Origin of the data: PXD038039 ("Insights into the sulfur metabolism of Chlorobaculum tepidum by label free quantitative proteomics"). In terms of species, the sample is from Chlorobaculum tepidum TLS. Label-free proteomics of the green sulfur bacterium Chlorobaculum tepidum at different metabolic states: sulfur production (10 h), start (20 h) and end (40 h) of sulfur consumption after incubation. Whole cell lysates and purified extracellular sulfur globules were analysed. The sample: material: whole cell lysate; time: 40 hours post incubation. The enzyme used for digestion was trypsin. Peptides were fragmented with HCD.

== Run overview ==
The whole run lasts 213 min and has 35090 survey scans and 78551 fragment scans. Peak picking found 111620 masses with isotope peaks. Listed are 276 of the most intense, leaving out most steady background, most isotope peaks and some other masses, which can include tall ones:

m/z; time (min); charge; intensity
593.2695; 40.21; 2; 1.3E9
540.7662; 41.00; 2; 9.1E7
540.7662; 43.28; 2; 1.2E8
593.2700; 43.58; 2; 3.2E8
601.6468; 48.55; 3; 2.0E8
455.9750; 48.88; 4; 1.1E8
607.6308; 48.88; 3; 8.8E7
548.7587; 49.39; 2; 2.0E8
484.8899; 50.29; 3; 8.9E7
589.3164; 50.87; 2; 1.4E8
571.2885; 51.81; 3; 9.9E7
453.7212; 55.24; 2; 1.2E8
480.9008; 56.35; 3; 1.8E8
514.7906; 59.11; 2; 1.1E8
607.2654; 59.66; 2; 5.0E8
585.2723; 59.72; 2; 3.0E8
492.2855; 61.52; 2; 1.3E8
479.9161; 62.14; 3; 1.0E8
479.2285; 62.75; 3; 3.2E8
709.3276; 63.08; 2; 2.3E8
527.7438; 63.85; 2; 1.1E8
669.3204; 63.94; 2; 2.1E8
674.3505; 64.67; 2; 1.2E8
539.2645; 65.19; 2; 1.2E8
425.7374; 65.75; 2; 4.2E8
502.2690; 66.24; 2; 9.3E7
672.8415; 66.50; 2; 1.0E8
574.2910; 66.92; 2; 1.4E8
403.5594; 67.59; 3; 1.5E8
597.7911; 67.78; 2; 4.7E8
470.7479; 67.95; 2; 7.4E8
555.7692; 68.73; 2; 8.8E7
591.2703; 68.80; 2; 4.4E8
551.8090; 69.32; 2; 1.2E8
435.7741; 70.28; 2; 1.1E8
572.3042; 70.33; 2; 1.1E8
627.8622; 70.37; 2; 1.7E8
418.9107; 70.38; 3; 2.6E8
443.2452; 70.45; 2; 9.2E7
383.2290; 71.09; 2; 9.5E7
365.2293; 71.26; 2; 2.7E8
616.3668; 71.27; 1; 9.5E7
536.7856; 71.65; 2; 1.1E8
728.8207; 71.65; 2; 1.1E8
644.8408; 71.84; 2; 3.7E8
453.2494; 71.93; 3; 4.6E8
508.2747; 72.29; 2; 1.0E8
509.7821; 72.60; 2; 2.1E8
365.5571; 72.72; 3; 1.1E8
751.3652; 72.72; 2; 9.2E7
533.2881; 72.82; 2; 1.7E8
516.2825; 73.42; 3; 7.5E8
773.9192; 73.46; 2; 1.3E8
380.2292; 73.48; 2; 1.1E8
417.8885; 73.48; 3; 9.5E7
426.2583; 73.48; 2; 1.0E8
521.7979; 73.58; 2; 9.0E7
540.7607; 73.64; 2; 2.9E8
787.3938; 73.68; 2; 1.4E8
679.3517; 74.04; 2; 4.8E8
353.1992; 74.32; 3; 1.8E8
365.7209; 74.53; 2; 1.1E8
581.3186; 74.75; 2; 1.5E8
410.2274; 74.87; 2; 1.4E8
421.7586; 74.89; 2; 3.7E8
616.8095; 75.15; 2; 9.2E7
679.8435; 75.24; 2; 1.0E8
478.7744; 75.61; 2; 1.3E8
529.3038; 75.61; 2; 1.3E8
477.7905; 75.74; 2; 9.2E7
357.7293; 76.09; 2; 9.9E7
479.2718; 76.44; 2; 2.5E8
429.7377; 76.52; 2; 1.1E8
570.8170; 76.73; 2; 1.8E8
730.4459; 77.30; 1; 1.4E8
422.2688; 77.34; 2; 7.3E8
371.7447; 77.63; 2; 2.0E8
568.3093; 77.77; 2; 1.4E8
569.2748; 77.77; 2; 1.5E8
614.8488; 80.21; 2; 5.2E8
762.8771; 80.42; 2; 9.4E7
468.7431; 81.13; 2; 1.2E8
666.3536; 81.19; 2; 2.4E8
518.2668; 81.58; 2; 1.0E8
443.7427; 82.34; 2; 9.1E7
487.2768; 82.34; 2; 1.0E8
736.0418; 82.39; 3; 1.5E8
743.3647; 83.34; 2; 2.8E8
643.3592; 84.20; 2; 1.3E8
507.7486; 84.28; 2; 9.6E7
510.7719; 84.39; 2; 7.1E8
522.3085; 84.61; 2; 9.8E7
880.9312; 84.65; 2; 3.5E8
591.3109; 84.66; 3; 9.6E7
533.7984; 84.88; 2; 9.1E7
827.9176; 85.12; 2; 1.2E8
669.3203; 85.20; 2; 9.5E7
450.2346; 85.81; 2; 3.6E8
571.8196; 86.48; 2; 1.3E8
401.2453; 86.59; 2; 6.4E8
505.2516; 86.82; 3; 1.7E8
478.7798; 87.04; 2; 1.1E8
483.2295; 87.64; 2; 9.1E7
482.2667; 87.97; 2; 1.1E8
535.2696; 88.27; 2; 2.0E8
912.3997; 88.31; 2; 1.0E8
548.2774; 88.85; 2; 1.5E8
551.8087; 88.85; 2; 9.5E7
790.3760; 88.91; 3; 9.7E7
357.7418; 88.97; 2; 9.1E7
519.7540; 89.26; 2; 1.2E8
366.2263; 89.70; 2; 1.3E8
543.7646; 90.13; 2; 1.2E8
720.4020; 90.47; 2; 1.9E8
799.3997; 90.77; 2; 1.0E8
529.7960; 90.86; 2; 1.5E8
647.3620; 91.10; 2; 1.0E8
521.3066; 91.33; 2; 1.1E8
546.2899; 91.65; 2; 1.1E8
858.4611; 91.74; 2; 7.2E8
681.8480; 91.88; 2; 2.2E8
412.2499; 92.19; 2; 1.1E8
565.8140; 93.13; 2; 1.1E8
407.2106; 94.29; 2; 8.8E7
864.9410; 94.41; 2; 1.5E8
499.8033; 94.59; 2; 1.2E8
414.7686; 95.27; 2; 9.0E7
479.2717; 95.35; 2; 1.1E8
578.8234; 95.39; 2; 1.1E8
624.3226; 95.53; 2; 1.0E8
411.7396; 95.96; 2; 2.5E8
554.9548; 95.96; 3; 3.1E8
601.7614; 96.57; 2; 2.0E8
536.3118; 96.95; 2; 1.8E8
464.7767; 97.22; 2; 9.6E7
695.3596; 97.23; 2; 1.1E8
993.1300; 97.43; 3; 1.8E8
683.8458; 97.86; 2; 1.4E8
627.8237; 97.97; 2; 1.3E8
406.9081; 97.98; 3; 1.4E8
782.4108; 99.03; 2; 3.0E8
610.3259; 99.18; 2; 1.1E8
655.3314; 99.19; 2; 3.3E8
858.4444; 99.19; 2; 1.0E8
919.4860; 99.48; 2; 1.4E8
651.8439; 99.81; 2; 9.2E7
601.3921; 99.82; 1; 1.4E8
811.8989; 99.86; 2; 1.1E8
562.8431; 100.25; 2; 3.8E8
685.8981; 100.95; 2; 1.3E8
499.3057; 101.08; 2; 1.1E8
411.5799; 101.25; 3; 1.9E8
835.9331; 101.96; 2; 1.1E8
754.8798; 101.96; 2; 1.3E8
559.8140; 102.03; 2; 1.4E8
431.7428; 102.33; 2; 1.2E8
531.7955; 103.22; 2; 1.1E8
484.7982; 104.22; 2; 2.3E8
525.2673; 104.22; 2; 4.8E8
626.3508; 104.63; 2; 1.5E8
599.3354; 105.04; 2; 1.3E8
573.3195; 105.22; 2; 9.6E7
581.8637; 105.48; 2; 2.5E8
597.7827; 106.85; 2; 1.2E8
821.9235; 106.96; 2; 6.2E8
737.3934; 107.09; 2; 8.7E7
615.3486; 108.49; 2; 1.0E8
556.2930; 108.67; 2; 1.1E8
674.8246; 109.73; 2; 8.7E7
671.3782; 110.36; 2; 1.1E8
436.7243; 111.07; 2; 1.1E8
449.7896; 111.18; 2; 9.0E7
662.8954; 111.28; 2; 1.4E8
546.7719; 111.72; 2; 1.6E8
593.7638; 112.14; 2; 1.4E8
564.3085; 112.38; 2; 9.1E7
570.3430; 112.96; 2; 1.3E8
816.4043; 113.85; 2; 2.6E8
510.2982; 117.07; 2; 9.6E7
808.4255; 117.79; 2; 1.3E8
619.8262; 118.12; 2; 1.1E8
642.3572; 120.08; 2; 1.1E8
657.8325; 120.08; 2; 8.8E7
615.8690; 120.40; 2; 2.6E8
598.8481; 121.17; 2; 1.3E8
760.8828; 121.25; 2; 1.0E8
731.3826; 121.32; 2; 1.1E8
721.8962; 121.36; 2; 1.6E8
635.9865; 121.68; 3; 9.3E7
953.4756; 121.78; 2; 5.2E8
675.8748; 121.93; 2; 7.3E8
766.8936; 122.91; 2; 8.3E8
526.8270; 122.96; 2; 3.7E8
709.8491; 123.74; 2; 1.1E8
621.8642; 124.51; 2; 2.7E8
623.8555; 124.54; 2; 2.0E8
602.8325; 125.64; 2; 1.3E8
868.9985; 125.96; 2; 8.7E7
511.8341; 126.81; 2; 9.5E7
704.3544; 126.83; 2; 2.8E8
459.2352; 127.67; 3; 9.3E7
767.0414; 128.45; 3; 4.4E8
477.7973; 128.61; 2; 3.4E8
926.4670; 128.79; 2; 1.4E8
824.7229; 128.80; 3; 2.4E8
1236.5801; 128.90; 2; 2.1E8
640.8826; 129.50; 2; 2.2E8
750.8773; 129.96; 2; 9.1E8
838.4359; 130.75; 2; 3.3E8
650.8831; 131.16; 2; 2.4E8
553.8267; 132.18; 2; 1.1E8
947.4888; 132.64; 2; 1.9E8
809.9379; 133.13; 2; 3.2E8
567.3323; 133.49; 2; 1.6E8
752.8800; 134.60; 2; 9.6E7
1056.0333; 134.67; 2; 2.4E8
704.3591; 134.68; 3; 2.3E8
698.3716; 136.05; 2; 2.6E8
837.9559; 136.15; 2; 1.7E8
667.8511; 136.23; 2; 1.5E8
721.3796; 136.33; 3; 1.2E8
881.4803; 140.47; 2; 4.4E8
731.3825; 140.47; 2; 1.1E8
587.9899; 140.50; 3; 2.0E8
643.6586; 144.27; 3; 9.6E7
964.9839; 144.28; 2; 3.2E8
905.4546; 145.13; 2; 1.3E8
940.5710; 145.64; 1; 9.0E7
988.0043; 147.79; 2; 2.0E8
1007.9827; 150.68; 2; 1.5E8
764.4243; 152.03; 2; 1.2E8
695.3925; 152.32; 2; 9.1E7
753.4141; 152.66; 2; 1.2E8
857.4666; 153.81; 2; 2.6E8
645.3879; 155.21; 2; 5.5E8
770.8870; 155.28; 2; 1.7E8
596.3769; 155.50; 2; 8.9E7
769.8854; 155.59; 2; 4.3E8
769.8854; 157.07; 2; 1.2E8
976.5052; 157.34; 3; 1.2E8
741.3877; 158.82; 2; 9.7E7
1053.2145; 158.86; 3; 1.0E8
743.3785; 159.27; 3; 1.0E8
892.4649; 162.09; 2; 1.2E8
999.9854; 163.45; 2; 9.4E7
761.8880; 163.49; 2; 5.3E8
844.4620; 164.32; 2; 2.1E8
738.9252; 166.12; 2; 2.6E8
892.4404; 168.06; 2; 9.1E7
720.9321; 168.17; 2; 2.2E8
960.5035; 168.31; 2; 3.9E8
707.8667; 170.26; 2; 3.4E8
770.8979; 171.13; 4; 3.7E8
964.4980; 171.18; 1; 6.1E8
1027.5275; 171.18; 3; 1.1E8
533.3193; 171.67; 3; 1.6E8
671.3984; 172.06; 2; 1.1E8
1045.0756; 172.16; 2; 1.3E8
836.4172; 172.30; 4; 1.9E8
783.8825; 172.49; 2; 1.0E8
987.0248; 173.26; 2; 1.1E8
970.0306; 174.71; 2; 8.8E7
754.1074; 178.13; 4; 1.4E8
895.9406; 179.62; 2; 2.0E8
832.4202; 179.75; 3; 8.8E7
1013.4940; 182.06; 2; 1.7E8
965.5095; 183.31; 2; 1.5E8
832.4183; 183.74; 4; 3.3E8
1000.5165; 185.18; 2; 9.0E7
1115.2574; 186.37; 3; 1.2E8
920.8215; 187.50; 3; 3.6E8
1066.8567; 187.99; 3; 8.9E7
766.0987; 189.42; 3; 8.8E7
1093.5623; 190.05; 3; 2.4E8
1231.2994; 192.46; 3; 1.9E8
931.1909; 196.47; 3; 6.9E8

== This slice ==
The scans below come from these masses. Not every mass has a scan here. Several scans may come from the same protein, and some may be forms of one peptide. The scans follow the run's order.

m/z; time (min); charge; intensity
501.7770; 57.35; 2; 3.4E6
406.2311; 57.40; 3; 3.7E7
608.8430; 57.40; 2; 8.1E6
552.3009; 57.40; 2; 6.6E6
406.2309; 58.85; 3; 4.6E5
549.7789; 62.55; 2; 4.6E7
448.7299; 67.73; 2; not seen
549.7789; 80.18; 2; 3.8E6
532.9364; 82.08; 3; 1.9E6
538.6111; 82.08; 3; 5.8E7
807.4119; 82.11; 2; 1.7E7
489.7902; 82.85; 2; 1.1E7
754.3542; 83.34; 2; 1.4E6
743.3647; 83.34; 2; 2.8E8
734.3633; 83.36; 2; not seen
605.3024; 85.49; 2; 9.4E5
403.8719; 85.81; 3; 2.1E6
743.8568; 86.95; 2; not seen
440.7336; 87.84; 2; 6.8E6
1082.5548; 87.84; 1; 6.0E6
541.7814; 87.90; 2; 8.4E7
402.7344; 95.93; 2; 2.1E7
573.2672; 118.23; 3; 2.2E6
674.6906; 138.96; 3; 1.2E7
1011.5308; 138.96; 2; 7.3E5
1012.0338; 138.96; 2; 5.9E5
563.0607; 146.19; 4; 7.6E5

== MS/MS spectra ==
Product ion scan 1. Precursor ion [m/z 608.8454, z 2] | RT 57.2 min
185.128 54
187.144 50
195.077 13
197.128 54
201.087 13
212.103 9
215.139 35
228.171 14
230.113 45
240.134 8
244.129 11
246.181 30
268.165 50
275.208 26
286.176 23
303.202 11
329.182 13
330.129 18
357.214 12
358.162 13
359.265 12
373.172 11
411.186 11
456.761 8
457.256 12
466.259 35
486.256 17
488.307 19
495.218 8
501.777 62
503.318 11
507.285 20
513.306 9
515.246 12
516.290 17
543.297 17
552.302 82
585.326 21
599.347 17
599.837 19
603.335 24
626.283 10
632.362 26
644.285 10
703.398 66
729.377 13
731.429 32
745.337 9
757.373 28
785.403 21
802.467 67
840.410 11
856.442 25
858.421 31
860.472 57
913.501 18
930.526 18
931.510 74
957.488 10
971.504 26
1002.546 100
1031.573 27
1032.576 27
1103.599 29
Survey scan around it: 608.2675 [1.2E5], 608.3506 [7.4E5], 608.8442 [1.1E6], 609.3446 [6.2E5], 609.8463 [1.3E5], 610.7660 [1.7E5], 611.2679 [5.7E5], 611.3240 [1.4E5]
Peptide call: LTAAEKDELVK, probability 99%
Peak annotations: 1002.546 (y9), 552.302 (y10^2), 931.510 (y8), 501.777 (y9^2), 860.472 (y7), 197.128 (b2-H2O), 187.144 (a2), 268.165 (b3-H2O), 215.139 (b2), 466.259 (y8^2), 731.429 (y6), 858.421 (b8), 246.181 (y2), 1103.599 (y10), 971.504 (b9), 603.335 (y5), 286.176 (b3), 585.326 (y5-H2O), 488.307 (y4), 599.837 (parent-H2O^2), 913.501 (y8-H2O), 486.256 (b5), 543.297 (y10-H2O^2), 228.171 (y2-H2O), 201.087 (internal AE), 329.182 (internal AEK), 729.377 (b7), 358.162 (internal DEL), 457.256 (y8-H2O^2), 359.265 (y3), 357.214 (b4), 373.172 (internal EKD), 244.129 (internal KD), 840.410 (b8-H2O)
Probably co-isolated: LATQVAEEVKK, charge 2, m/z 608.35; its peaks: 185.128 (b2), 275.208 (y2), 503.318 (y4), 513.306 (b5), 632.362 (y5), 703.398 (y6), 802.467 (y7), 930.526 (y8), 1031.573 (y9)

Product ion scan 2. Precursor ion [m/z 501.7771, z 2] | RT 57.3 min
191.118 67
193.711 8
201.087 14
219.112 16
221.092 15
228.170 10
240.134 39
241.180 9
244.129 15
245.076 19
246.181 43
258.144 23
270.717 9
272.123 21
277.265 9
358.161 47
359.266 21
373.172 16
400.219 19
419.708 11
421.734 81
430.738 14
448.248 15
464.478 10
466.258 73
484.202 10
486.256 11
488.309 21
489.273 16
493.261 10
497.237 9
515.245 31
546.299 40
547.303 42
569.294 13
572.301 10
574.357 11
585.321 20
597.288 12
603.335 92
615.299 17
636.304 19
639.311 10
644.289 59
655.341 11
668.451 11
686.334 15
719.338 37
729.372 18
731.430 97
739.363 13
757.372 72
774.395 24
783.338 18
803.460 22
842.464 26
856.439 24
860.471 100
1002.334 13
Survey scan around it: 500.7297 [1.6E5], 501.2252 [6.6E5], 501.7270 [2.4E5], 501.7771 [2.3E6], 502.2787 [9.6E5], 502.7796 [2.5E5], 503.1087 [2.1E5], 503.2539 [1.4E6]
Compared with scan 1, the neutral mass is about 214.14 Da lighter. Shared peaks include scan 1's y2, y3, y4, y5, y6, y7 and y8^2. Moved by the same mass: scan 1's b5 to 272.123 (b3 here), b7 to 515.245 (b5 here), b8 to 644.289 (b6 here), b9 to 757.372 (b7 here).
Peptide call: AAEKDELVK, probability 99%
Peak annotations: 860.471 (y7), 731.430 (y6), 603.335 (y5), 421.734 (y7-H2O^2), 466.258 (y8^2), 757.372 (b7), 644.289 (b6), 358.161 (internal DEL), 246.181 (y2), 240.134 (internal EK-H2O), 515.245 (b5), 842.464 (y7-H2O), 856.439 (b8), 258.144 (internal EK), 272.123 (b3), 359.266 (y3), 488.309 (y4), 585.321 (y5-H2O), 400.219 (b4), 245.076 (internal DE), 729.372 (a7), 373.172 (internal EKD), 244.129 (a3), 201.087 (internal AE), 430.738 (y7^2), 739.363 (b7-H2O), 486.256 (internal KDEL), 493.261 (parent-NH3^2), 228.170 (y2-H2O), 497.237 (b5-H2O)

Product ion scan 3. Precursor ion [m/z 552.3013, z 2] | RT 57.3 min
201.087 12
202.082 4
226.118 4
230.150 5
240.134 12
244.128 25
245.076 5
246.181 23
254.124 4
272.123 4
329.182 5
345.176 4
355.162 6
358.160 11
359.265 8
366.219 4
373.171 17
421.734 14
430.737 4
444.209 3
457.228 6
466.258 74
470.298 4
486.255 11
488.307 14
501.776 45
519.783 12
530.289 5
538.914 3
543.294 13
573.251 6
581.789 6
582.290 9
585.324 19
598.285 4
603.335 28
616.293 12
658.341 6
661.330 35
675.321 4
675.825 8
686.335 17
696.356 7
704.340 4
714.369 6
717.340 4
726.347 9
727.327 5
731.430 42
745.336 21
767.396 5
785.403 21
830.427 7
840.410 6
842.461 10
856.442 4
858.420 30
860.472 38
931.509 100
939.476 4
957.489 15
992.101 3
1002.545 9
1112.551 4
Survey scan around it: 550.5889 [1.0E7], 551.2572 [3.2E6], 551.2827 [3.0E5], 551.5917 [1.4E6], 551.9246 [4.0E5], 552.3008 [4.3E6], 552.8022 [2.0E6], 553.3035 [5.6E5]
Compared with scan 2, this peptide measures about 101.05 Da heavier. Shared peaks include scan 2's y2, y3, y4, y5, y6, y7, y7^2 and y8^2. Moved by the same mass: scan 2's b3 to 373.171 (b4 here), b5 to 616.293 (b6 here), b6 to 745.336 (b7 here), b7 to 858.420 (b8 here), b8 to 957.489 (b9 here).
Peptide call: TAAEKDELVK, probability 99%
Peak annotations: 931.509 (y8), 466.258 (y8^2), 501.776 (y9^2), 731.430 (y6), 860.472 (y7), 858.420 (b8), 603.335 (y5), 244.128 (b3), 246.181 (y2), 745.336 (b7), 585.324 (y5-H2O), 373.171 (b4), 957.489 (b9), 421.734 (y7-H2O^2), 488.307 (y4), 543.294 (parent-H2O^2), 201.087 (internal AE), 616.293 (b6), 358.160 (internal DEL), 486.255 (internal KDEL), 842.461 (y7-H2O), 1002.545 (y9), 359.265 (y3), 830.427 (a8), 840.410 (b8-H2O), 457.228 (internal DELV), 355.162 (b4-H2O), 245.076 (internal DE), 727.327 (b7-H2O), 329.182 (internal AEK), 717.340 (a7), 366.219 (y6^2), 345.176 (a4), 598.285 (b6-H2O), 939.476 (b9-H2O), 272.123 (internal AAE), 470.298 (y4-H2O), 226.118 (b3-H2O), 430.737 (y7^2), 444.209 (internal AEKD)

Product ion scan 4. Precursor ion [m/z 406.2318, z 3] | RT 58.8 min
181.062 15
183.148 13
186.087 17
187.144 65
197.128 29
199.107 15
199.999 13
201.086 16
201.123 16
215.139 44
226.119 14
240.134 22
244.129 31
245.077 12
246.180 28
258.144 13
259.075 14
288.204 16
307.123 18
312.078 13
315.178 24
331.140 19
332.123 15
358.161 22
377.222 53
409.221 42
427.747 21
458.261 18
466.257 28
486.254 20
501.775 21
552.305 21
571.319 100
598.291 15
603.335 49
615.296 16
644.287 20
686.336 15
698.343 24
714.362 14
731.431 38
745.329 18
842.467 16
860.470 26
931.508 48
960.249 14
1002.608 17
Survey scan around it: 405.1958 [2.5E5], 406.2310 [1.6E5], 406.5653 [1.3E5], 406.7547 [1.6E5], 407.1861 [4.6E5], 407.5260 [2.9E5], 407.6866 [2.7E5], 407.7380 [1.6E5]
The same neutral mass as scan 1, in a different charge state, but 2 min later. Recurring here: that scan's y2, y5, y6, y7, y8, y8^2, y9^2 and y10^2.
Peptide call: LTAAEKDELVK, probability 99%
Peak annotations: 187.144 (a2), 603.335 (y5), 931.508 (y8), 215.139 (b2), 731.431 (y6), 244.129 (internal TAA), 197.128 (b2-H2O), 466.257 (y8^2), 246.180 (y2), 860.470 (y7), 358.161 (internal DEL), 552.305 (y10^2), 501.775 (y9^2), 486.254 (b5), 458.261 (a5), 842.467 (y7-H2O), 226.119 (internal TAA-H2O)

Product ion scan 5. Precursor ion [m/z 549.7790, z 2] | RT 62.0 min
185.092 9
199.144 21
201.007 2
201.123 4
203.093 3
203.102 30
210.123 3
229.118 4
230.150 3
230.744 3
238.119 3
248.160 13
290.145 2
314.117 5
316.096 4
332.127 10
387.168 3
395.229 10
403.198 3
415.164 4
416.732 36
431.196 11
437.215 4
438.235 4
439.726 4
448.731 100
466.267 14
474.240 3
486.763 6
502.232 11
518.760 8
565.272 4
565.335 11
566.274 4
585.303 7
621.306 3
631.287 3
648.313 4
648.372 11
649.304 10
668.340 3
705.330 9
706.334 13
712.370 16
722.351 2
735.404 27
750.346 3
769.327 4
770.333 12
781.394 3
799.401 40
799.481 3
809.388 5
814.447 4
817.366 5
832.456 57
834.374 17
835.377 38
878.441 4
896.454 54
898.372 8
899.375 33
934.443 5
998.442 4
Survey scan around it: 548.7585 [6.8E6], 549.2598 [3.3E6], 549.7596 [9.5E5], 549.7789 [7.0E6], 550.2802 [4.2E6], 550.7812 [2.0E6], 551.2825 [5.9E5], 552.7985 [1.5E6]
Peptide call: TTPSM(ox)VAFTK, probability 99%
Peak annotations: 448.731 (y8^2), 832.456 (y8-CH4SO), 896.454 (y8), 799.401 (y7), 416.732 (y8-CH4SO^2), 203.102 (b2), 735.404 (y7-CH4SO), 712.370 (y6), 466.267 (y4), 248.160 (y2), 648.372 (y6-CH4SO), 565.335 (y5), 431.196 (internal PSM(ox)V), 502.232 (internal PSM(ox)VA), 649.304 (internal PSM(ox)VAF), 395.229 (y3), 332.127 (internal PSM(ox)), 185.092 (b2-H2O), 314.117 (internal PSM(ox)-H2O), 439.726 (y8-H2O^2), 878.441 (y8-H2O), 230.150 (y2-H2O), 781.394 (y7-H2O)
Probably co-isolated: VVEGM(ox)QFDR, charge 2, m/z 548.76; its peaks: 199.144 (b2), 290.145 (y2), 437.215 (y3), 565.272 (y4), 769.327 (y6), 898.372 (y7)

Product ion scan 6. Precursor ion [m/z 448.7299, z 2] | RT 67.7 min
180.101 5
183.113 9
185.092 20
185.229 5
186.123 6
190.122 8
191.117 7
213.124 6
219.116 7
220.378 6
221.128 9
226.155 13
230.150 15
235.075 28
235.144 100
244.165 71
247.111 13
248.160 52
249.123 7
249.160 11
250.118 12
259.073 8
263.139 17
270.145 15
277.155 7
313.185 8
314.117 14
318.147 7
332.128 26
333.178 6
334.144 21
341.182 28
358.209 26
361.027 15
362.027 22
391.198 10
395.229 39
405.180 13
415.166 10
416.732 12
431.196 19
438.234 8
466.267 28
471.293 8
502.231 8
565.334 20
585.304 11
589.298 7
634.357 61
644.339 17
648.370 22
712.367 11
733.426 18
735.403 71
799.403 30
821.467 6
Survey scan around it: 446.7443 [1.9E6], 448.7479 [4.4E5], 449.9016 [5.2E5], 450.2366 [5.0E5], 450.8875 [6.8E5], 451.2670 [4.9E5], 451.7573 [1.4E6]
Relative to scan 5, this peptide measures about 202.10 Da lighter. Recurring here: scan 5's y2, y3, y4, y5, y6 and y7.
Peptide call: PSM(ox)VAFTK, probability 99%
Peak annotations: 735.403 (y7-CH4SO), 248.160 (y2), 395.229 (y3), 799.403 (y7), 466.267 (y4), 332.128 (b3), 648.370 (y6-CH4SO), 334.144 (internal SM(ox)V), 565.334 (y5), 185.092 (b2), 431.196 (b4), 230.150 (y2-H2O), 314.117 (b3-H2O), 405.180 (internal SM(ox)VA), 416.732 (parent-CH4SO^2), 585.304 (b6-CH4SO), 712.367 (y6), 391.198 (y7-H2O^2), 438.234 (b5-CH4SO), 502.231 (b5), 318.147 (internal M(ox)VA)

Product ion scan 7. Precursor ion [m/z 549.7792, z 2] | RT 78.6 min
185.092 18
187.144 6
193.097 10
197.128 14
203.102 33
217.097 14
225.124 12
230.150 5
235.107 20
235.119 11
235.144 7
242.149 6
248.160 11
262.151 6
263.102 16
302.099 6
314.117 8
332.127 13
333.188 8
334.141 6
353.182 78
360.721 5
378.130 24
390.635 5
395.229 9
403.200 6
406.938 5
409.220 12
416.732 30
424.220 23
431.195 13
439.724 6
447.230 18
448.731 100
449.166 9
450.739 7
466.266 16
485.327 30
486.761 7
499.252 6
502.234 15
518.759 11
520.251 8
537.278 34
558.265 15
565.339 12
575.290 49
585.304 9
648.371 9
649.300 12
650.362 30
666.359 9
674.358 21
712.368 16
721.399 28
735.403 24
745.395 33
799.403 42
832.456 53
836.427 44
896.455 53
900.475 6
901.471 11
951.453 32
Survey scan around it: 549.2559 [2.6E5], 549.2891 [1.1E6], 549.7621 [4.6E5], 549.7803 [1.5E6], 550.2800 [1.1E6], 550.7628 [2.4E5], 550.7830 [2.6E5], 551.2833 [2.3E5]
Same precursor as scan 5, but 17 min later. Shared peaks include that scan's y2, y3, y4, y5, y6, y7, y8 and y8^2.
Peptide call: TTPSM(ox)VAFTK, probability 99%
Peak annotations: 448.731 (y8^2), 832.456 (y8-CH4SO), 896.455 (y8), 799.403 (y7), 203.102 (b2), 416.732 (y8-CH4SO^2), 735.403 (y7-CH4SO), 185.092 (b2-H2O), 466.266 (y4), 712.368 (y6), 502.234 (internal PSM(ox)VA), 431.195 (internal PSM(ox)V), 332.127 (internal PSM(ox)), 649.300 (internal PSM(ox)VAF), 565.339 (y5), 248.160 (y2), 395.229 (y3), 648.371 (y6-CH4SO), 314.117 (internal PSM(ox)-H2O), 499.252 (y9^2), 439.724 (y8-H2O^2), 334.141 (internal SM(ox)V), 230.150 (y2-H2O)
Probably co-isolated: FDDAIQAYR, charge 2, m/z 549.76; its peaks: 263.102 (b2), 378.130 (b3), 409.220 (y3), 449.166 (b4), 537.278 (y4), 650.362 (y5), 721.399 (y6), 836.427 (y7), 951.453 (y8)

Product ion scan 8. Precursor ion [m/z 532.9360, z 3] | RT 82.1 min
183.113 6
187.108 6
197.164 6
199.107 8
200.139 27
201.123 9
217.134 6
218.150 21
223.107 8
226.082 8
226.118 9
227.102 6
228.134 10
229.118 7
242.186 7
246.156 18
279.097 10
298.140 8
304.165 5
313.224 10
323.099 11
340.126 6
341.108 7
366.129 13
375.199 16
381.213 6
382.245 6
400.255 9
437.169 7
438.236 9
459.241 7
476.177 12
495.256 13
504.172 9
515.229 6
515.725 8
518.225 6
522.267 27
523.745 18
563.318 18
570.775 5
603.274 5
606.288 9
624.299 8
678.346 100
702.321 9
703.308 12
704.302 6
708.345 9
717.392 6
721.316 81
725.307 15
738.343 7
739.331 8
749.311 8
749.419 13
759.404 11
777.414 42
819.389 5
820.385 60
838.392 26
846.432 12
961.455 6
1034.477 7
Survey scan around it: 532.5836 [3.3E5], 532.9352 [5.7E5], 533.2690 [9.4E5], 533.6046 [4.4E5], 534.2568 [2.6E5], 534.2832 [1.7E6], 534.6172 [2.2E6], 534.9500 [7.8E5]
Peptide call: KLASYDVVN(-nh3)EGGYAK, probability 75%; else something unlisted, probability 25%
Peak annotations: 678.346 (b6), 721.316 (y7), 820.385 (y8), 777.414 (b7), 200.139 (y2-H2O), 218.150 (y2), 563.318 (b5), 495.256 (y5), 366.129 (internal SYD), 749.419 (a7), 703.308 (y7-H2O), 759.404 (b7-H2O), 313.224 (b3), 279.097 (internal YD), 201.123 (y2-NH3), 400.255 (b4), 438.236 (y4), 606.288 (y6-H2O), 624.299 (y6), 1034.477 (y10), 437.169 (internal ASYD), 242.186 (b2), 341.108 (internal N(-nh3)EGG), 382.245 (b4-H2O), 381.213 (y3)

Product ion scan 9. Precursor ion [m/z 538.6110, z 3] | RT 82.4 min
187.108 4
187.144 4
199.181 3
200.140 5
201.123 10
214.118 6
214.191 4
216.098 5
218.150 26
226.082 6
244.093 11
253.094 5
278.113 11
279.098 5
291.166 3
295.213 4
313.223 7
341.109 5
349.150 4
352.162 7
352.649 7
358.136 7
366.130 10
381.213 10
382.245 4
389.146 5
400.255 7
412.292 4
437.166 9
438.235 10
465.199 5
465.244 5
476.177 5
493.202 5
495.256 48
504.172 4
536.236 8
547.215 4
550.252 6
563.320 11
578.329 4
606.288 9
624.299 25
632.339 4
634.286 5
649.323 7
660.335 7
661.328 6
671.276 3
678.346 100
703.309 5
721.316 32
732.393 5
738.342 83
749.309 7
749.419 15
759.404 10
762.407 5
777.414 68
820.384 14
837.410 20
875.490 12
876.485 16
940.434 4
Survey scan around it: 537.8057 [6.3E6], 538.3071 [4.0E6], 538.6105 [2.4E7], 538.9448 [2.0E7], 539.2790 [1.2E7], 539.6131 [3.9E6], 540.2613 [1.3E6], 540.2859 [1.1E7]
Peptide call: KLASYDVVNEGGYAK, probability 99%
Peak annotations: 678.346 (b6), 738.342 (y7), 777.414 (b7), 495.256 (y5), 721.316 (y7-NH3), 218.150 (y2), 624.299 (y6), 837.410 (y8), 876.485 (b8), 749.419 (a7), 820.384 (y8-NH3), 244.093 (internal NE), 563.320 (b5), 278.113 (internal GGY), 201.123 (y2-NH3), 438.235 (y4), 381.213 (y3), 366.130 (internal SYD), 759.404 (b7-H2O), 606.288 (y6-H2O), 437.166 (internal ASYD), 400.255 (b4), 313.223 (b3), 358.136 (internal NEGG), 660.335 (b6-H2O), 214.118 (internal VN), 226.082 (internal NE-H2O), 465.199 (internal SYDV), 216.098 (internal NE-CO), 279.098 (internal YD), 200.140 (y2-H2O), 214.191 (a2), 349.150 (internal GGYA), 295.213 (b3-H2O), 382.245 (b4-H2O)

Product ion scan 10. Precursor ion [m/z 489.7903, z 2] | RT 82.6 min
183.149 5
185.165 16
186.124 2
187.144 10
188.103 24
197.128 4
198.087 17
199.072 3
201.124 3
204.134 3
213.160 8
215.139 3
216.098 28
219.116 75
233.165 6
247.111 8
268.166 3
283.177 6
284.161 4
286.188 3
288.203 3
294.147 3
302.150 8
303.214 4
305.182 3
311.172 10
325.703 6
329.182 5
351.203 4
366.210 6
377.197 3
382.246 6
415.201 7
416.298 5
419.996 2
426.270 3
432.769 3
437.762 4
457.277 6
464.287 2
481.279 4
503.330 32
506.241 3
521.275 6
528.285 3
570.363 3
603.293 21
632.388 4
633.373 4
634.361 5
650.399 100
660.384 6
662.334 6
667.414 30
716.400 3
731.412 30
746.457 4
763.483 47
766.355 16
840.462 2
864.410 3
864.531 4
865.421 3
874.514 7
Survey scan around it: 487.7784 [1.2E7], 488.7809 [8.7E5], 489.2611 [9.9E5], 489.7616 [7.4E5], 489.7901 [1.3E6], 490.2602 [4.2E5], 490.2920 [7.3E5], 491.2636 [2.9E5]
Peptide call: NTIFSIKR, probability 99%
Peak annotations: 650.399 (y5), 763.483 (y6), 503.330 (y4), 216.098 (b2), 188.103 (a2), 198.087 (b2-H2O), 311.172 (b3-H2O), 187.144 (internal TI-CO), 325.703 (y5^2), 382.246 (y6^2), 416.298 (y3), 329.182 (b3), 633.373 (y5-NH3), 864.531 (y7), 746.457 (y6-NH3), 197.128 (internal TI-H2O), 303.214 (y2), 632.388 (y5-H2O), 481.279 (parent-NH3^2), 286.188 (y2-NH3), 199.072 (b2-NH3), 201.124 (internal SI), 432.769 (y7^2), 215.139 (internal TI)

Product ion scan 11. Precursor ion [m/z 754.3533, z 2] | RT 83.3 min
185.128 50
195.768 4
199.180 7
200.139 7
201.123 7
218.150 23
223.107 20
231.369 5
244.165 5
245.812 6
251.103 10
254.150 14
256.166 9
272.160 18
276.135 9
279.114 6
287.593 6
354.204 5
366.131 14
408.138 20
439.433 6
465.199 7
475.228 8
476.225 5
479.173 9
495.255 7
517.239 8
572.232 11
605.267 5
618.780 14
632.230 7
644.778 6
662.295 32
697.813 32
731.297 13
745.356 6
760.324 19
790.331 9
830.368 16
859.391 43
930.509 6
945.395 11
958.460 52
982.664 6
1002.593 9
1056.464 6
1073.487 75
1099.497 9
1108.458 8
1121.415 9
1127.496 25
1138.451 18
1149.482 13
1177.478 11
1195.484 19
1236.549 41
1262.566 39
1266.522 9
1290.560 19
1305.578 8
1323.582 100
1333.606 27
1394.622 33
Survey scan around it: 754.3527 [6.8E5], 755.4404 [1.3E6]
Peptide call: LASYDVVNEGGYAK + a sodium ion in place of a proton (+21.982 Da) (site open), probability 90%
Peak annotations: 1323.582 (y12), 1073.487 (y10), 958.460 (y9), 185.128 (b2), 859.391 (y8), 1236.549 (y11), 1262.566 (a12), 1394.622 (y13), 697.813 (y13^2), 662.295 (y12^2), 1127.496 (b11), 218.150 (y2), 223.107 (internal SY-CO), 760.324 (y7), 1290.560 (b12), 272.160 (b3), 254.150 (b3-H2O), 366.131 (internal SYD), 618.780 (y11^2), 251.103 (internal SY), 1099.497 (a11), 1305.578 (y12-H2O), 465.199 (internal SYDV), 495.255 (y5), 201.123 (y2-NH3), 200.139 (y2-H2O), 1056.464 (y10-NH3), 745.356 (parent-H2O^2), 244.165 (a3)

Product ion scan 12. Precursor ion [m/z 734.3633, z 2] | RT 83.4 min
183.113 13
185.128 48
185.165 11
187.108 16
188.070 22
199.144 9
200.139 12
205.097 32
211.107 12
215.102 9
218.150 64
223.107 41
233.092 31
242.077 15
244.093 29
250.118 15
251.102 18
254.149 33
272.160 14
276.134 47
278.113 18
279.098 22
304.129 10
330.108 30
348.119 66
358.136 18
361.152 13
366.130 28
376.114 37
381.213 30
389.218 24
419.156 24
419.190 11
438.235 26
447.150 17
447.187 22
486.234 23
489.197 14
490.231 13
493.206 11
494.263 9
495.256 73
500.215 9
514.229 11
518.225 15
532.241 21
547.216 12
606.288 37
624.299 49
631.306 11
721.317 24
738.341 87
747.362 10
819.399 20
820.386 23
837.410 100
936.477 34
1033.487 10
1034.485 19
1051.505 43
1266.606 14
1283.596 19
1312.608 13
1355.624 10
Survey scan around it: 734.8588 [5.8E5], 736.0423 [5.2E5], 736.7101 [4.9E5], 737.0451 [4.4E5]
Peptide call: LASYD(-h2o)VVNEGGYAK, probability 40%; else LAS(-h2o)YDVVNEGGYAK, probability 30%; else something unlisted, probability 30%
The site of the modification is ambiguous.
Peak annotations, taking the likeliest candidate: 837.410 (y8), 738.341 (y7), 495.256 (y5), 348.119 (internal SYD(-h2o)), 218.150 (y2), 624.299 (y6), 185.128 (b2), 223.107 (internal SY-CO), 606.288 (y6-H2O), 936.477 (y9), 254.149 (b3-H2O), 233.092 (internal SY-H2O), 381.213 (y3), 330.108 (internal SYD(-h2o)-H2O), 244.093 (internal NE), 438.235 (y4), 419.156 (internal ASYD(-h2o)), 721.317 (y7-NH3), 820.386 (y8-NH3), 447.187 (internal SYD(-h2o)V), 532.241 (b5), 819.399 (y8-H2O), 1283.596 (y12), 251.102 (internal SY), 358.136 (internal NEGG), 278.113 (internal GGY), 272.160 (b3), 200.139 (y2-H2O), 631.306 (b6), 514.229 (b5-H2O), 1033.487 (y10), 199.144 (internal VV)

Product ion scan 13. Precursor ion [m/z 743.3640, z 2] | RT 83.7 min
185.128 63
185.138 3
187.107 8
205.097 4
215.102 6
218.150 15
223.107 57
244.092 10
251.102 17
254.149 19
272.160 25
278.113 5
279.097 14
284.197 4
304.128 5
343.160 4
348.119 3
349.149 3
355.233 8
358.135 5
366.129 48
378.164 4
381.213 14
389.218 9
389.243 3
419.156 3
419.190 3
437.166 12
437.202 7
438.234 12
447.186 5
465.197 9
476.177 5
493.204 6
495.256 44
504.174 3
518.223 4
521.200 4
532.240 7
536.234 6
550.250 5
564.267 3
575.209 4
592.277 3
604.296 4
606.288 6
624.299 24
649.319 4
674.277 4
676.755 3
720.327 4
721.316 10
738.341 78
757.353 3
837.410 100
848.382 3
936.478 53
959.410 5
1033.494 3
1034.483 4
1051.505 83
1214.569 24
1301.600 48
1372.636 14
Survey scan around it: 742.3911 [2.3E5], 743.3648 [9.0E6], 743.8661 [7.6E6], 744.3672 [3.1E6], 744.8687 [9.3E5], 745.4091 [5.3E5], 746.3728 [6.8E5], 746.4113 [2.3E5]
Against scan 11, the neutral mass is about 21.98 Da lighter. The peaks in common include that scan's b2, b3, y2 and y5. Shifted by that mass: scan 11's y7 to 738.341, y8 to 837.410, y9 to 936.478, y10 to 1051.505, y11 to 1214.569.
Peptide call: LASYDVVNEGGYAK, probability 99%
Peak annotations: 837.410 (y8), 1051.505 (y10), 738.341 (y7), 185.128 (b2), 223.107 (internal SY-CO), 936.478 (y9), 366.129 (internal SYD), 1301.600 (y12), 495.256 (y5), 272.160 (b3), 624.299 (y6), 1214.569 (y11), 254.149 (b3-H2O), 251.102 (internal SY), 218.150 (y2), 1372.636 (y13), 279.097 (internal YD), 381.213 (y3), 438.234 (y4), 437.166 (internal ASYD), 244.092 (internal NE), 721.316 (y7-NH3), 465.197 (internal SYDV), 187.107 (internal DV-CO), 532.240 (b5-H2O), 215.102 (internal DV), 606.288 (y6-H2O), 550.250 (b5), 358.135 (internal NEGG), 278.113 (internal GGY), 720.327 (y7-H2O), 1034.483 (y10-NH3), 343.160 (internal VNE), 378.164 (internal YDV), 649.319 (b6), 349.149 (internal GGYA), 1033.494 (y10-H2O), 348.119 (internal SYD-H2O)

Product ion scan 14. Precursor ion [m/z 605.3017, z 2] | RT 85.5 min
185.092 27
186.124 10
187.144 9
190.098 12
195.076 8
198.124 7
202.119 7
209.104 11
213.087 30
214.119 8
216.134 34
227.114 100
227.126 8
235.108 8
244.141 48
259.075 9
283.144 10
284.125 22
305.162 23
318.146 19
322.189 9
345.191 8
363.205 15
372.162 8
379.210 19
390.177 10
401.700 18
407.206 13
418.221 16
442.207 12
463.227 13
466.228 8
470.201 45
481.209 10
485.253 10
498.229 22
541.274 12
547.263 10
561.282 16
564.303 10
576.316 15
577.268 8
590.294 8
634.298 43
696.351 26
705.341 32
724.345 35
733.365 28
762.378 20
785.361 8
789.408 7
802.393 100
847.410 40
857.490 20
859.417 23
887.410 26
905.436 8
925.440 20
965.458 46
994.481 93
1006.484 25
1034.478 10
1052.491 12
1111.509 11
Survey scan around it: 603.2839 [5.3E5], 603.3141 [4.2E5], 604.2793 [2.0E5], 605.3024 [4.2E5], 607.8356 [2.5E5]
Peptide call: SKFNVSEWGR, probability 99%
Peak annotations: 994.481 (y8), 634.298 (y5), 847.410 (y7), 216.134 (b2), 733.365 (y6), 418.221 (y3), 363.205 (b3), 576.316 (b5), 547.263 (y4), 345.191 (b3-H2O), 198.124 (b2-H2O)

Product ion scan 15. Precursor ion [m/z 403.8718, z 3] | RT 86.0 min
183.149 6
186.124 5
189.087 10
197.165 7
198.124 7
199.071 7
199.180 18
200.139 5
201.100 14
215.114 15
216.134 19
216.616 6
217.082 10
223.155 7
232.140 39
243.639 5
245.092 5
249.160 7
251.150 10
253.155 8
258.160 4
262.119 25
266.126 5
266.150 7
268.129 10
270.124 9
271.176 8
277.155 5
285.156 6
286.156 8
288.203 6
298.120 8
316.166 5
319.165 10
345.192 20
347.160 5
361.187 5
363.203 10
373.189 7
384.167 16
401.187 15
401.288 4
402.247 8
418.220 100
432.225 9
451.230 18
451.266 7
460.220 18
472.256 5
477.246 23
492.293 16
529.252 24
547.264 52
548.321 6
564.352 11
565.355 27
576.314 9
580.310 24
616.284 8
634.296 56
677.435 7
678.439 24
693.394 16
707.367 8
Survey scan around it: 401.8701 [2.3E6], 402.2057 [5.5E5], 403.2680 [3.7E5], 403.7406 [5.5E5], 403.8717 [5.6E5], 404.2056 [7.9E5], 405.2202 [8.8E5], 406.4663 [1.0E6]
Same neutral mass as scan 14, at another charge. Shared peaks include scan 14's b2, b3, b5, y3, y4 and y5.
Peptide call: SKFNVSEWGR, probability 99%
Peak annotations: 418.220 (y3), 634.296 (y5), 547.264 (y4), 232.140 (y2), 262.119 (internal FN), 529.252 (y4-H2O), 477.246 (b4), 345.192 (b3-H2O), 216.134 (b2), 460.220 (b4-NH3), 215.114 (y2-NH3), 201.100 (y3-NH3^2), 189.087 (internal SE-CO), 363.203 (b3), 217.082 (internal SE), 576.314 (b5), 616.284 (y5-H2O), 198.124 (b2-H2O), 199.071 (internal SE-H2O), 548.321 (a5), 361.187 (internal FNV)

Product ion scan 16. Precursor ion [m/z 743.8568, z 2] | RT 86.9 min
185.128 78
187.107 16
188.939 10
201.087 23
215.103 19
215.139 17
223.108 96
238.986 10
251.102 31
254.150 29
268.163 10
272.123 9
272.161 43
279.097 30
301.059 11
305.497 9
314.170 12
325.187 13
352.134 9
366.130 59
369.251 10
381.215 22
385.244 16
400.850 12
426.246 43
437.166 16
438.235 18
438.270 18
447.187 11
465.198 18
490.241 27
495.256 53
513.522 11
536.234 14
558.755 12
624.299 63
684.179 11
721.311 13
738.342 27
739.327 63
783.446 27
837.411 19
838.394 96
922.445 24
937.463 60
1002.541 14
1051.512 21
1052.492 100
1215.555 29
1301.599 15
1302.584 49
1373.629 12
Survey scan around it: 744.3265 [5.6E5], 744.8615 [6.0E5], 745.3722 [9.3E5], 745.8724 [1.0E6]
Relative to scan 13, this peptide measures about 0.99 Da heavier. Shared peaks include scan 13's b2, b3, y3, y4, y5 and y6. Moved by the same mass: scan 13's y7 to 739.327, y8 to 838.394, y9 to 937.463, y10 to 1052.492, y11 to 1215.555.
Peptide call: LASYDVVN(deam)EGGYAK, probability 98%
Peak annotations: 1052.492 (y10), 223.108 (internal SY-CO), 838.394 (y8), 185.128 (b2), 624.299 (y6), 739.327 (y7), 937.463 (y9), 366.130 (internal SYD), 495.256 (y5), 1302.584 (y12), 272.161 (b3), 251.102 (internal SY), 279.097 (internal YD), 254.150 (b3-H2O), 1215.555 (y11), 381.215 (y3), 215.103 (internal DV), 465.198 (internal SYDV), 438.235 (y4), 187.107 (internal DV-CO), 437.166 (internal ASYD), 721.311 (y7-H2O), 314.170 (internal DVV), 1373.629 (y13)

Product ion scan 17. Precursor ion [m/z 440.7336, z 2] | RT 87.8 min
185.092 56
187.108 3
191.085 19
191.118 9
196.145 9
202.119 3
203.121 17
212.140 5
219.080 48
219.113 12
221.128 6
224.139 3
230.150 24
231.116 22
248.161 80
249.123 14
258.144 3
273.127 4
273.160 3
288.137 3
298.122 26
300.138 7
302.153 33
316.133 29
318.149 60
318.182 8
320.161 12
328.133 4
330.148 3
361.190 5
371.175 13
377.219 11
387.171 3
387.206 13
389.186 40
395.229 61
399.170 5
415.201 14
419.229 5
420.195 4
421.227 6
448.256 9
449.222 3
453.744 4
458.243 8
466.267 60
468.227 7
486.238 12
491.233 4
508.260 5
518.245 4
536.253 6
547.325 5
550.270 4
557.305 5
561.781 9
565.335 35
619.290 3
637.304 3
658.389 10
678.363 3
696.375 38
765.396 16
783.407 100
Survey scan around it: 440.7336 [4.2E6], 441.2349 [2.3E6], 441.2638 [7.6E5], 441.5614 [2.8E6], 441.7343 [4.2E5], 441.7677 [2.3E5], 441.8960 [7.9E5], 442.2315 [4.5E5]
Relative to scan 6, this peptide measures about 15.99 Da lighter. The peaks in common include that scan's b2, y2, y3, y4 and y5. Shifted by that mass: scan 6's b3 to 316.133, b4 to 415.201, b5 to 486.238, y6 to 696.375, y7 to 783.407.
Peptide call: PSMVAFTK, probability 99%
Peak annotations: 783.407 (y7), 248.161 (y2), 395.229 (y3), 466.267 (y4), 318.149 (internal SMV), 185.092 (b2), 219.080 (internal SM), 389.186 (internal SMVA), 696.375 (y6), 565.335 (y5), 302.153 (internal MVA), 316.133 (b3), 298.122 (b3-H2O), 230.150 (y2-H2O), 231.116 (internal MV), 191.085 (internal SM-CO), 203.121 (internal MV-CO), 765.396 (y7-H2O), 249.123 (internal FT), 415.201 (b4), 387.206 (a4), 219.113 (internal AF), 486.238 (b5), 320.161 (internal AFT), 377.219 (y3-H2O), 448.256 (y4-H2O), 191.118 (internal AF-CO), 458.243 (a5), 318.182 (internal VAF), 300.138 (internal SMV-H2O), 468.227 (b5-H2O), 221.128 (internal FT-CO), 419.229 (internal VAFT), 547.325 (y5-H2O), 288.137 (a3), 678.363 (y6-H2O), 449.222 (internal MVAF)

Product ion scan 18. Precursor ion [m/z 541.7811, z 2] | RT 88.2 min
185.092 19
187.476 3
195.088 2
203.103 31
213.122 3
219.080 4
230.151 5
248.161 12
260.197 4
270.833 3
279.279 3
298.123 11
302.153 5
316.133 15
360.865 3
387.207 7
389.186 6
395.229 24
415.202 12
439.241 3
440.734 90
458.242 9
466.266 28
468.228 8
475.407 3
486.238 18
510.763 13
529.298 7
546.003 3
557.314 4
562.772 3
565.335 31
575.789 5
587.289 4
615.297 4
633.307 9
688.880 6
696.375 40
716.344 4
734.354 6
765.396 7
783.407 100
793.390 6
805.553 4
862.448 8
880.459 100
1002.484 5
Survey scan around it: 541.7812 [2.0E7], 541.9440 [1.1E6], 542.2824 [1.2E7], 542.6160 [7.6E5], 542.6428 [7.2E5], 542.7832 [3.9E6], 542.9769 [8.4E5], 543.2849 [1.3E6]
Compared with scan 5, the neutral mass is about 16.00 Da lighter. The peaks in common include scan 5's b2, y2, y3, y4 and y5. Moved by the same mass, divided by the ion's charge: that scan's y6 to 696.375, y7 to 783.407, y8 to 880.459, y8^2 to 440.734.
Peptide call: TTPSMVAFTK, probability 99%
Peak annotations: 880.459 (y8), 783.407 (y7), 440.734 (y8^2), 696.375 (y6), 203.103 (b2), 565.335 (y5), 466.266 (y4), 395.229 (y3), 185.092 (b2-H2O), 486.238 (internal PSMVA), 316.133 (internal PSM), 415.202 (internal PSMV), 248.161 (y2), 298.123 (internal PSM-H2O), 633.307 (internal PSMVAF), 862.448 (y8-H2O), 765.396 (y7-H2O), 389.186 (internal SMVA), 230.151 (y2-H2O), 302.153 (internal MVA), 219.080 (internal SM)

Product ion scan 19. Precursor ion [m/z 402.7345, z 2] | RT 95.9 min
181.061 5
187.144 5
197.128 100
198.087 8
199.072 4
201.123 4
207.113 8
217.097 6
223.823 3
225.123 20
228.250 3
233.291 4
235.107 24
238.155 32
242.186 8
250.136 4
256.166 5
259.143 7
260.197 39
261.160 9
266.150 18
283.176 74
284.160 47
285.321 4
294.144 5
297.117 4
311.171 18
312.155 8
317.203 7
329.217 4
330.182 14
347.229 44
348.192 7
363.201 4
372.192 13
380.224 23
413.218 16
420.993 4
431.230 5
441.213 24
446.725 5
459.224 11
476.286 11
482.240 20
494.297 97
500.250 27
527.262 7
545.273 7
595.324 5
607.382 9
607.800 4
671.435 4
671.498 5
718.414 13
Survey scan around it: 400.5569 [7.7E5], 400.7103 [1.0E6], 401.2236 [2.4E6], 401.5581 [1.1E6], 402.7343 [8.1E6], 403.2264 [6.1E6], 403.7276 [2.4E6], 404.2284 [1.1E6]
Peptide call: NT(-h2o)IFSIK, probability 90%
Peak annotations: 197.128 (internal T(-h2o)I), 494.297 (y4), 283.176 (a3), 347.229 (y3), 260.197 (y2), 235.107 (internal FS), 441.213 (b4-NH3), 311.171 (b3), 330.182 (internal IFS-H2O), 476.286 (y4-H2O), 607.382 (y5), 261.160 (internal IF), 242.186 (y2-H2O), 198.087 (b2), 207.113 (internal FS-CO), 527.262 (b5-H2O), 545.273 (b5), 348.192 (internal IFS), 217.097 (internal FS-H2O), 431.230 (internal T(-h2o)IFS), 181.061 (b2-NH3), 294.144 (b3-NH3), 201.123 (internal SI), 329.217 (y3-H2O)

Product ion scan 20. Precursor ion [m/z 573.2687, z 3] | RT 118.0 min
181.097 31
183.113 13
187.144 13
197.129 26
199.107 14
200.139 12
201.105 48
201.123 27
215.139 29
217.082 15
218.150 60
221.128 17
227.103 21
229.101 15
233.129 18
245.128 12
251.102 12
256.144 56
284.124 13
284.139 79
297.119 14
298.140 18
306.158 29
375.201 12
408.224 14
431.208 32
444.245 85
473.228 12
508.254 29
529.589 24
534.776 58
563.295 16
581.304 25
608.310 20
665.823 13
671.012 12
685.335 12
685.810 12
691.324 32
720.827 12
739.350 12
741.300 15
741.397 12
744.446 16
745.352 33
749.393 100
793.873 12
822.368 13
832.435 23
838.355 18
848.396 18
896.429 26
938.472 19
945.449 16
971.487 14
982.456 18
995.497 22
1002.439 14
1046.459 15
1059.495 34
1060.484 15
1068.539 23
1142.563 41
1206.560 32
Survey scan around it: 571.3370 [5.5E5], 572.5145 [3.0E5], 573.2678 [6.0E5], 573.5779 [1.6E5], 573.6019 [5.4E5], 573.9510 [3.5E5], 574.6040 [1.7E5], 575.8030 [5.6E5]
Peptide call: MPPWFYM(ox)PAHPEAK, probability 99%
Peak annotations: 749.393 (y7), 444.245 (y4), 218.150 (y2), 201.105 (a2), 1142.563 (y10-CH4SO), 1059.495 (y9), 745.352 (y12^2), 691.324 (internal PPWFY), 431.208 (internal PWF), 1206.560 (y10), 306.158 (internal PAH), 201.123 (y2-NH3), 896.429 (y8), 581.304 (y5), 529.589 (y13^3), 832.435 (y8-CH4SO), 995.497 (y9-CH4SO), 298.140 (internal PEA), 838.355 (internal PPWFYM(ox)), 563.295 (y5-H2O), 229.101 (b2), 822.368 (b6), 793.873 (y13^2), 375.201 (y7^2), 200.139 (y2-H2O)

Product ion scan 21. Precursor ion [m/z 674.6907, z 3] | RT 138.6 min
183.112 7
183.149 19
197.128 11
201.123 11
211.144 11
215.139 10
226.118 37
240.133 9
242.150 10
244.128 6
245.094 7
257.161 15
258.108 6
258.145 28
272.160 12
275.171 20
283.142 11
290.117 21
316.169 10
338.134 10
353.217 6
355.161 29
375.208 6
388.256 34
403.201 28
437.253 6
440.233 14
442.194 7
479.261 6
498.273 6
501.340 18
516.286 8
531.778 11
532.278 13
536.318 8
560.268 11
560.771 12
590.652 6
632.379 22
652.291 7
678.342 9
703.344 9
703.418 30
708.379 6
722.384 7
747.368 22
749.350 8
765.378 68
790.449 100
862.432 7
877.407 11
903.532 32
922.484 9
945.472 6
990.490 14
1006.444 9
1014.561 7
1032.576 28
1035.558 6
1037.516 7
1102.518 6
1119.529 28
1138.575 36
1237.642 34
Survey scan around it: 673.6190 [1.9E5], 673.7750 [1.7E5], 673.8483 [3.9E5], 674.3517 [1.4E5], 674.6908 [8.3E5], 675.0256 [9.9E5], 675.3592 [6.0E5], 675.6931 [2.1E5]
Peptide call: IGDKTYSPQEISAMILQK, probability 99%
Peak annotations: 790.449 (y7), 765.378 (b7), 226.118 (internal PQ), 388.256 (y3), 903.532 (y8), 703.418 (y6), 355.161 (internal PQE), 258.145 (b5^2), 403.201 (internal ISAM), 1119.529 (b10), 1032.576 (y9), 747.368 (b7-H2O), 632.379 (y5), 290.117 (internal SAM), 275.171 (y2), 501.340 (y4), 257.161 (y2-H2O), 990.490 (b9), 560.771 (b10^2 M+1), 272.160 (internal ISA), 201.123 (internal IS), 560.268 (b10^2), 242.150 (internal LQ), 316.169 (internal AMI), 678.342 (b6), 1014.561 (y9-H2O), 442.194 (internal SPQE), 183.112 (internal IS-H2O), 862.432 (b8), 258.108 (internal QE), 244.128 (internal DK)

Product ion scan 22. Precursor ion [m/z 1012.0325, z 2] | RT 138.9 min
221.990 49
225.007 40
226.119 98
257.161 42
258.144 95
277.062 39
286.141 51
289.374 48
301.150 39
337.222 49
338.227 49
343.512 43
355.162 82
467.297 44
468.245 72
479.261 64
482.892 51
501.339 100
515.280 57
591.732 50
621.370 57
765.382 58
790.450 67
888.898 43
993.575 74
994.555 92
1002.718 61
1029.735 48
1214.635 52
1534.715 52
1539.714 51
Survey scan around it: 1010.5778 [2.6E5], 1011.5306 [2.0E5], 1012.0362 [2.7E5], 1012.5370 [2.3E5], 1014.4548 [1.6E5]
Peptide call: IGDKTYSPQEISAMILQK picked at isotope +1, probability 80%; else something unlisted, probability 20%
Peak annotations: 501.339 (y4), 258.144 (a3), 355.162 (internal PQE), 468.245 (internal PQEI), 790.450 (y7), 765.382 (b7), 515.280 (b5), 286.141 (b3), 257.161 (y2-H2O), 301.150 (internal GDK)

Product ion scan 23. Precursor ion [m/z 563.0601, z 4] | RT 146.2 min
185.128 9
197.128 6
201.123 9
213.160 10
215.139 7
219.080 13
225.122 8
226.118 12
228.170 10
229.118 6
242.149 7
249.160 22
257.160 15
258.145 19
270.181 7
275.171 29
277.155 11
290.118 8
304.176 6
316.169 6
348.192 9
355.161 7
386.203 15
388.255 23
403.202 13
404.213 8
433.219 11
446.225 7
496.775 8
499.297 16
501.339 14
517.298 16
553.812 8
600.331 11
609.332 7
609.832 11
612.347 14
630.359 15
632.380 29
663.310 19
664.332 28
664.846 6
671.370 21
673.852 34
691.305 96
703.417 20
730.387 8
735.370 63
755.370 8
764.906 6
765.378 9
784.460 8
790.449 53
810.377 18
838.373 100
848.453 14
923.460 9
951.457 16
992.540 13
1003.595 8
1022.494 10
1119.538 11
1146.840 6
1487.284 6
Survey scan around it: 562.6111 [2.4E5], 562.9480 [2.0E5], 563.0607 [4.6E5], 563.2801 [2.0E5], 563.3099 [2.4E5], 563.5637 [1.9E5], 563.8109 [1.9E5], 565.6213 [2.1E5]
Relative to scan 21, the neutral mass is about 227.16 Da heavier. Recurring here: that scan's y2, y3, y4, y5, y6 and y7. Shifted by that mass, divided by the ion's charge: scan 21's b7 to 992.540 (b9 here), b10^2 to 673.852 (b12^2 here).
Peptide call: VKIGDKTYSPQEISAMILQK, probability 99%
Peak annotations: 790.449 (y7), 673.852 (b12^2), 275.171 (y2), 632.380 (y5), 388.255 (y3), 703.417 (y6), 258.145 (y2-NH3), 257.160 (y2-H2O), 501.339 (y4), 992.540 (b9), 403.202 (internal ISAM), 609.832 (b11^2 M+1), 228.170 (b2), 496.775 (b9^2), 290.118 (internal SAM), 730.387 (b13^2), 609.332 (b11^2), 355.161 (internal PQE), 316.169 (internal AMI), 764.906 (b14-H2O^2), 664.846 (b12-H2O^2)
Probably co-isolated: RFEEEFLAM(ox)LEQK, charge 3, m/z 562.61; its peaks: 304.176 (b2), 404.213 (y3), 433.219 (b3), 517.298 (y4), 664.332 (y5), 691.305 (b5), 735.370 (y6), 838.373 (b6), 848.453 (y7), 951.457 (b7), 1022.494 (b8)

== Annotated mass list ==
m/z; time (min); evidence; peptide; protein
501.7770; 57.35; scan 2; AAEKDELVK; Cytochrome c, putative (Q8KBS9)
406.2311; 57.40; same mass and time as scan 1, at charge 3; LTAAEKDELVK; Cytochrome c, putative (Q8KBS9)
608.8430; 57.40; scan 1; LTAAEKDELVK; Cytochrome c, putative (Q8KBS9)
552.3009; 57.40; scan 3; TAAEKDELVK; Cytochrome c, putative (Q8KBS9)
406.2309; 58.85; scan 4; LTAAEKDELVK; Cytochrome c, putative (Q8KBS9)
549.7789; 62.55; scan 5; TTPSM(ox)VAFTK; dnaK
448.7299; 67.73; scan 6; PSM(ox)VAFTK; dnaK
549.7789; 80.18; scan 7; TTPSM(ox)VAFTK; dnaK
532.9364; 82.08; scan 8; KLASYDVVN(-nh3)EGGYAK (uncertain); dnaK, if the peptide is right
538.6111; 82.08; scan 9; KLASYDVVNEGGYAK; dnaK
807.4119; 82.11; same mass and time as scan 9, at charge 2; KLASYDVVNEGGYAK; dnaK
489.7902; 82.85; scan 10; NTIFSIKR; dnaK
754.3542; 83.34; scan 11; LASYDVVNEGGYAK + a sodium ion in place of a proton (+21.982 Da) (site open); dnaK
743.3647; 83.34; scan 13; LASYDVVNEGGYAK; dnaK
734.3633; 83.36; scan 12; LASYD(-h2o)VVNEGGYAK (only a guess); dnaK, if the peptide is right
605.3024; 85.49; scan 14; SKFNVSEWGR; Cytochrome c, putative (Q8KBS9)
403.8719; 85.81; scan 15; SKFNVSEWGR; Cytochrome c, putative (Q8KBS9)
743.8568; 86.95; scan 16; LASYDVVN(deam)EGGYAK; dnaK
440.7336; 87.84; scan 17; PSMVAFTK; dnaK
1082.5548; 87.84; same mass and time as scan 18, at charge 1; TTPSMVAFTK; dnaK
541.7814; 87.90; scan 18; TTPSMVAFTK; dnaK
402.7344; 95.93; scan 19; NT(-h2o)IFSIK; dnaK
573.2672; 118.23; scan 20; MPPWFYM(ox)PAHPEAK; Cytochrome c, putative (Q8KBS9)
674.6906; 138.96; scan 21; IGDKTYSPQEISAMILQK; dnaK
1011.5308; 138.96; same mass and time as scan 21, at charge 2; IGDKTYSPQEISAMILQK; dnaK
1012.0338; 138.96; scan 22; IGDKTYSPQEISAMILQK picked at isotope +1 (uncertain); dnaK, if the peptide is right
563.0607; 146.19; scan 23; VKIGDKTYSPQEISAMILQK; dnaK

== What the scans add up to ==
- Scans 1, 2, 3, 4, 14, 15 and 20: 5 peptides of Cytochrome c, putative (CT1704, Q8KBS9). These scans cover residues 83-92 and 110-134 of its 153 residues.
- Scans 5, 6, 7, 9, 10, 11, 13, 16, 17, 18, 19, 21 and 23: 8 peptides of Chaperone protein DnaK (dnaK, Q8KEP3). These scans cover residues 35-44, 64-71 and 85-119 of its 633 residues. Scans 8, 12 and 22 may belong here too.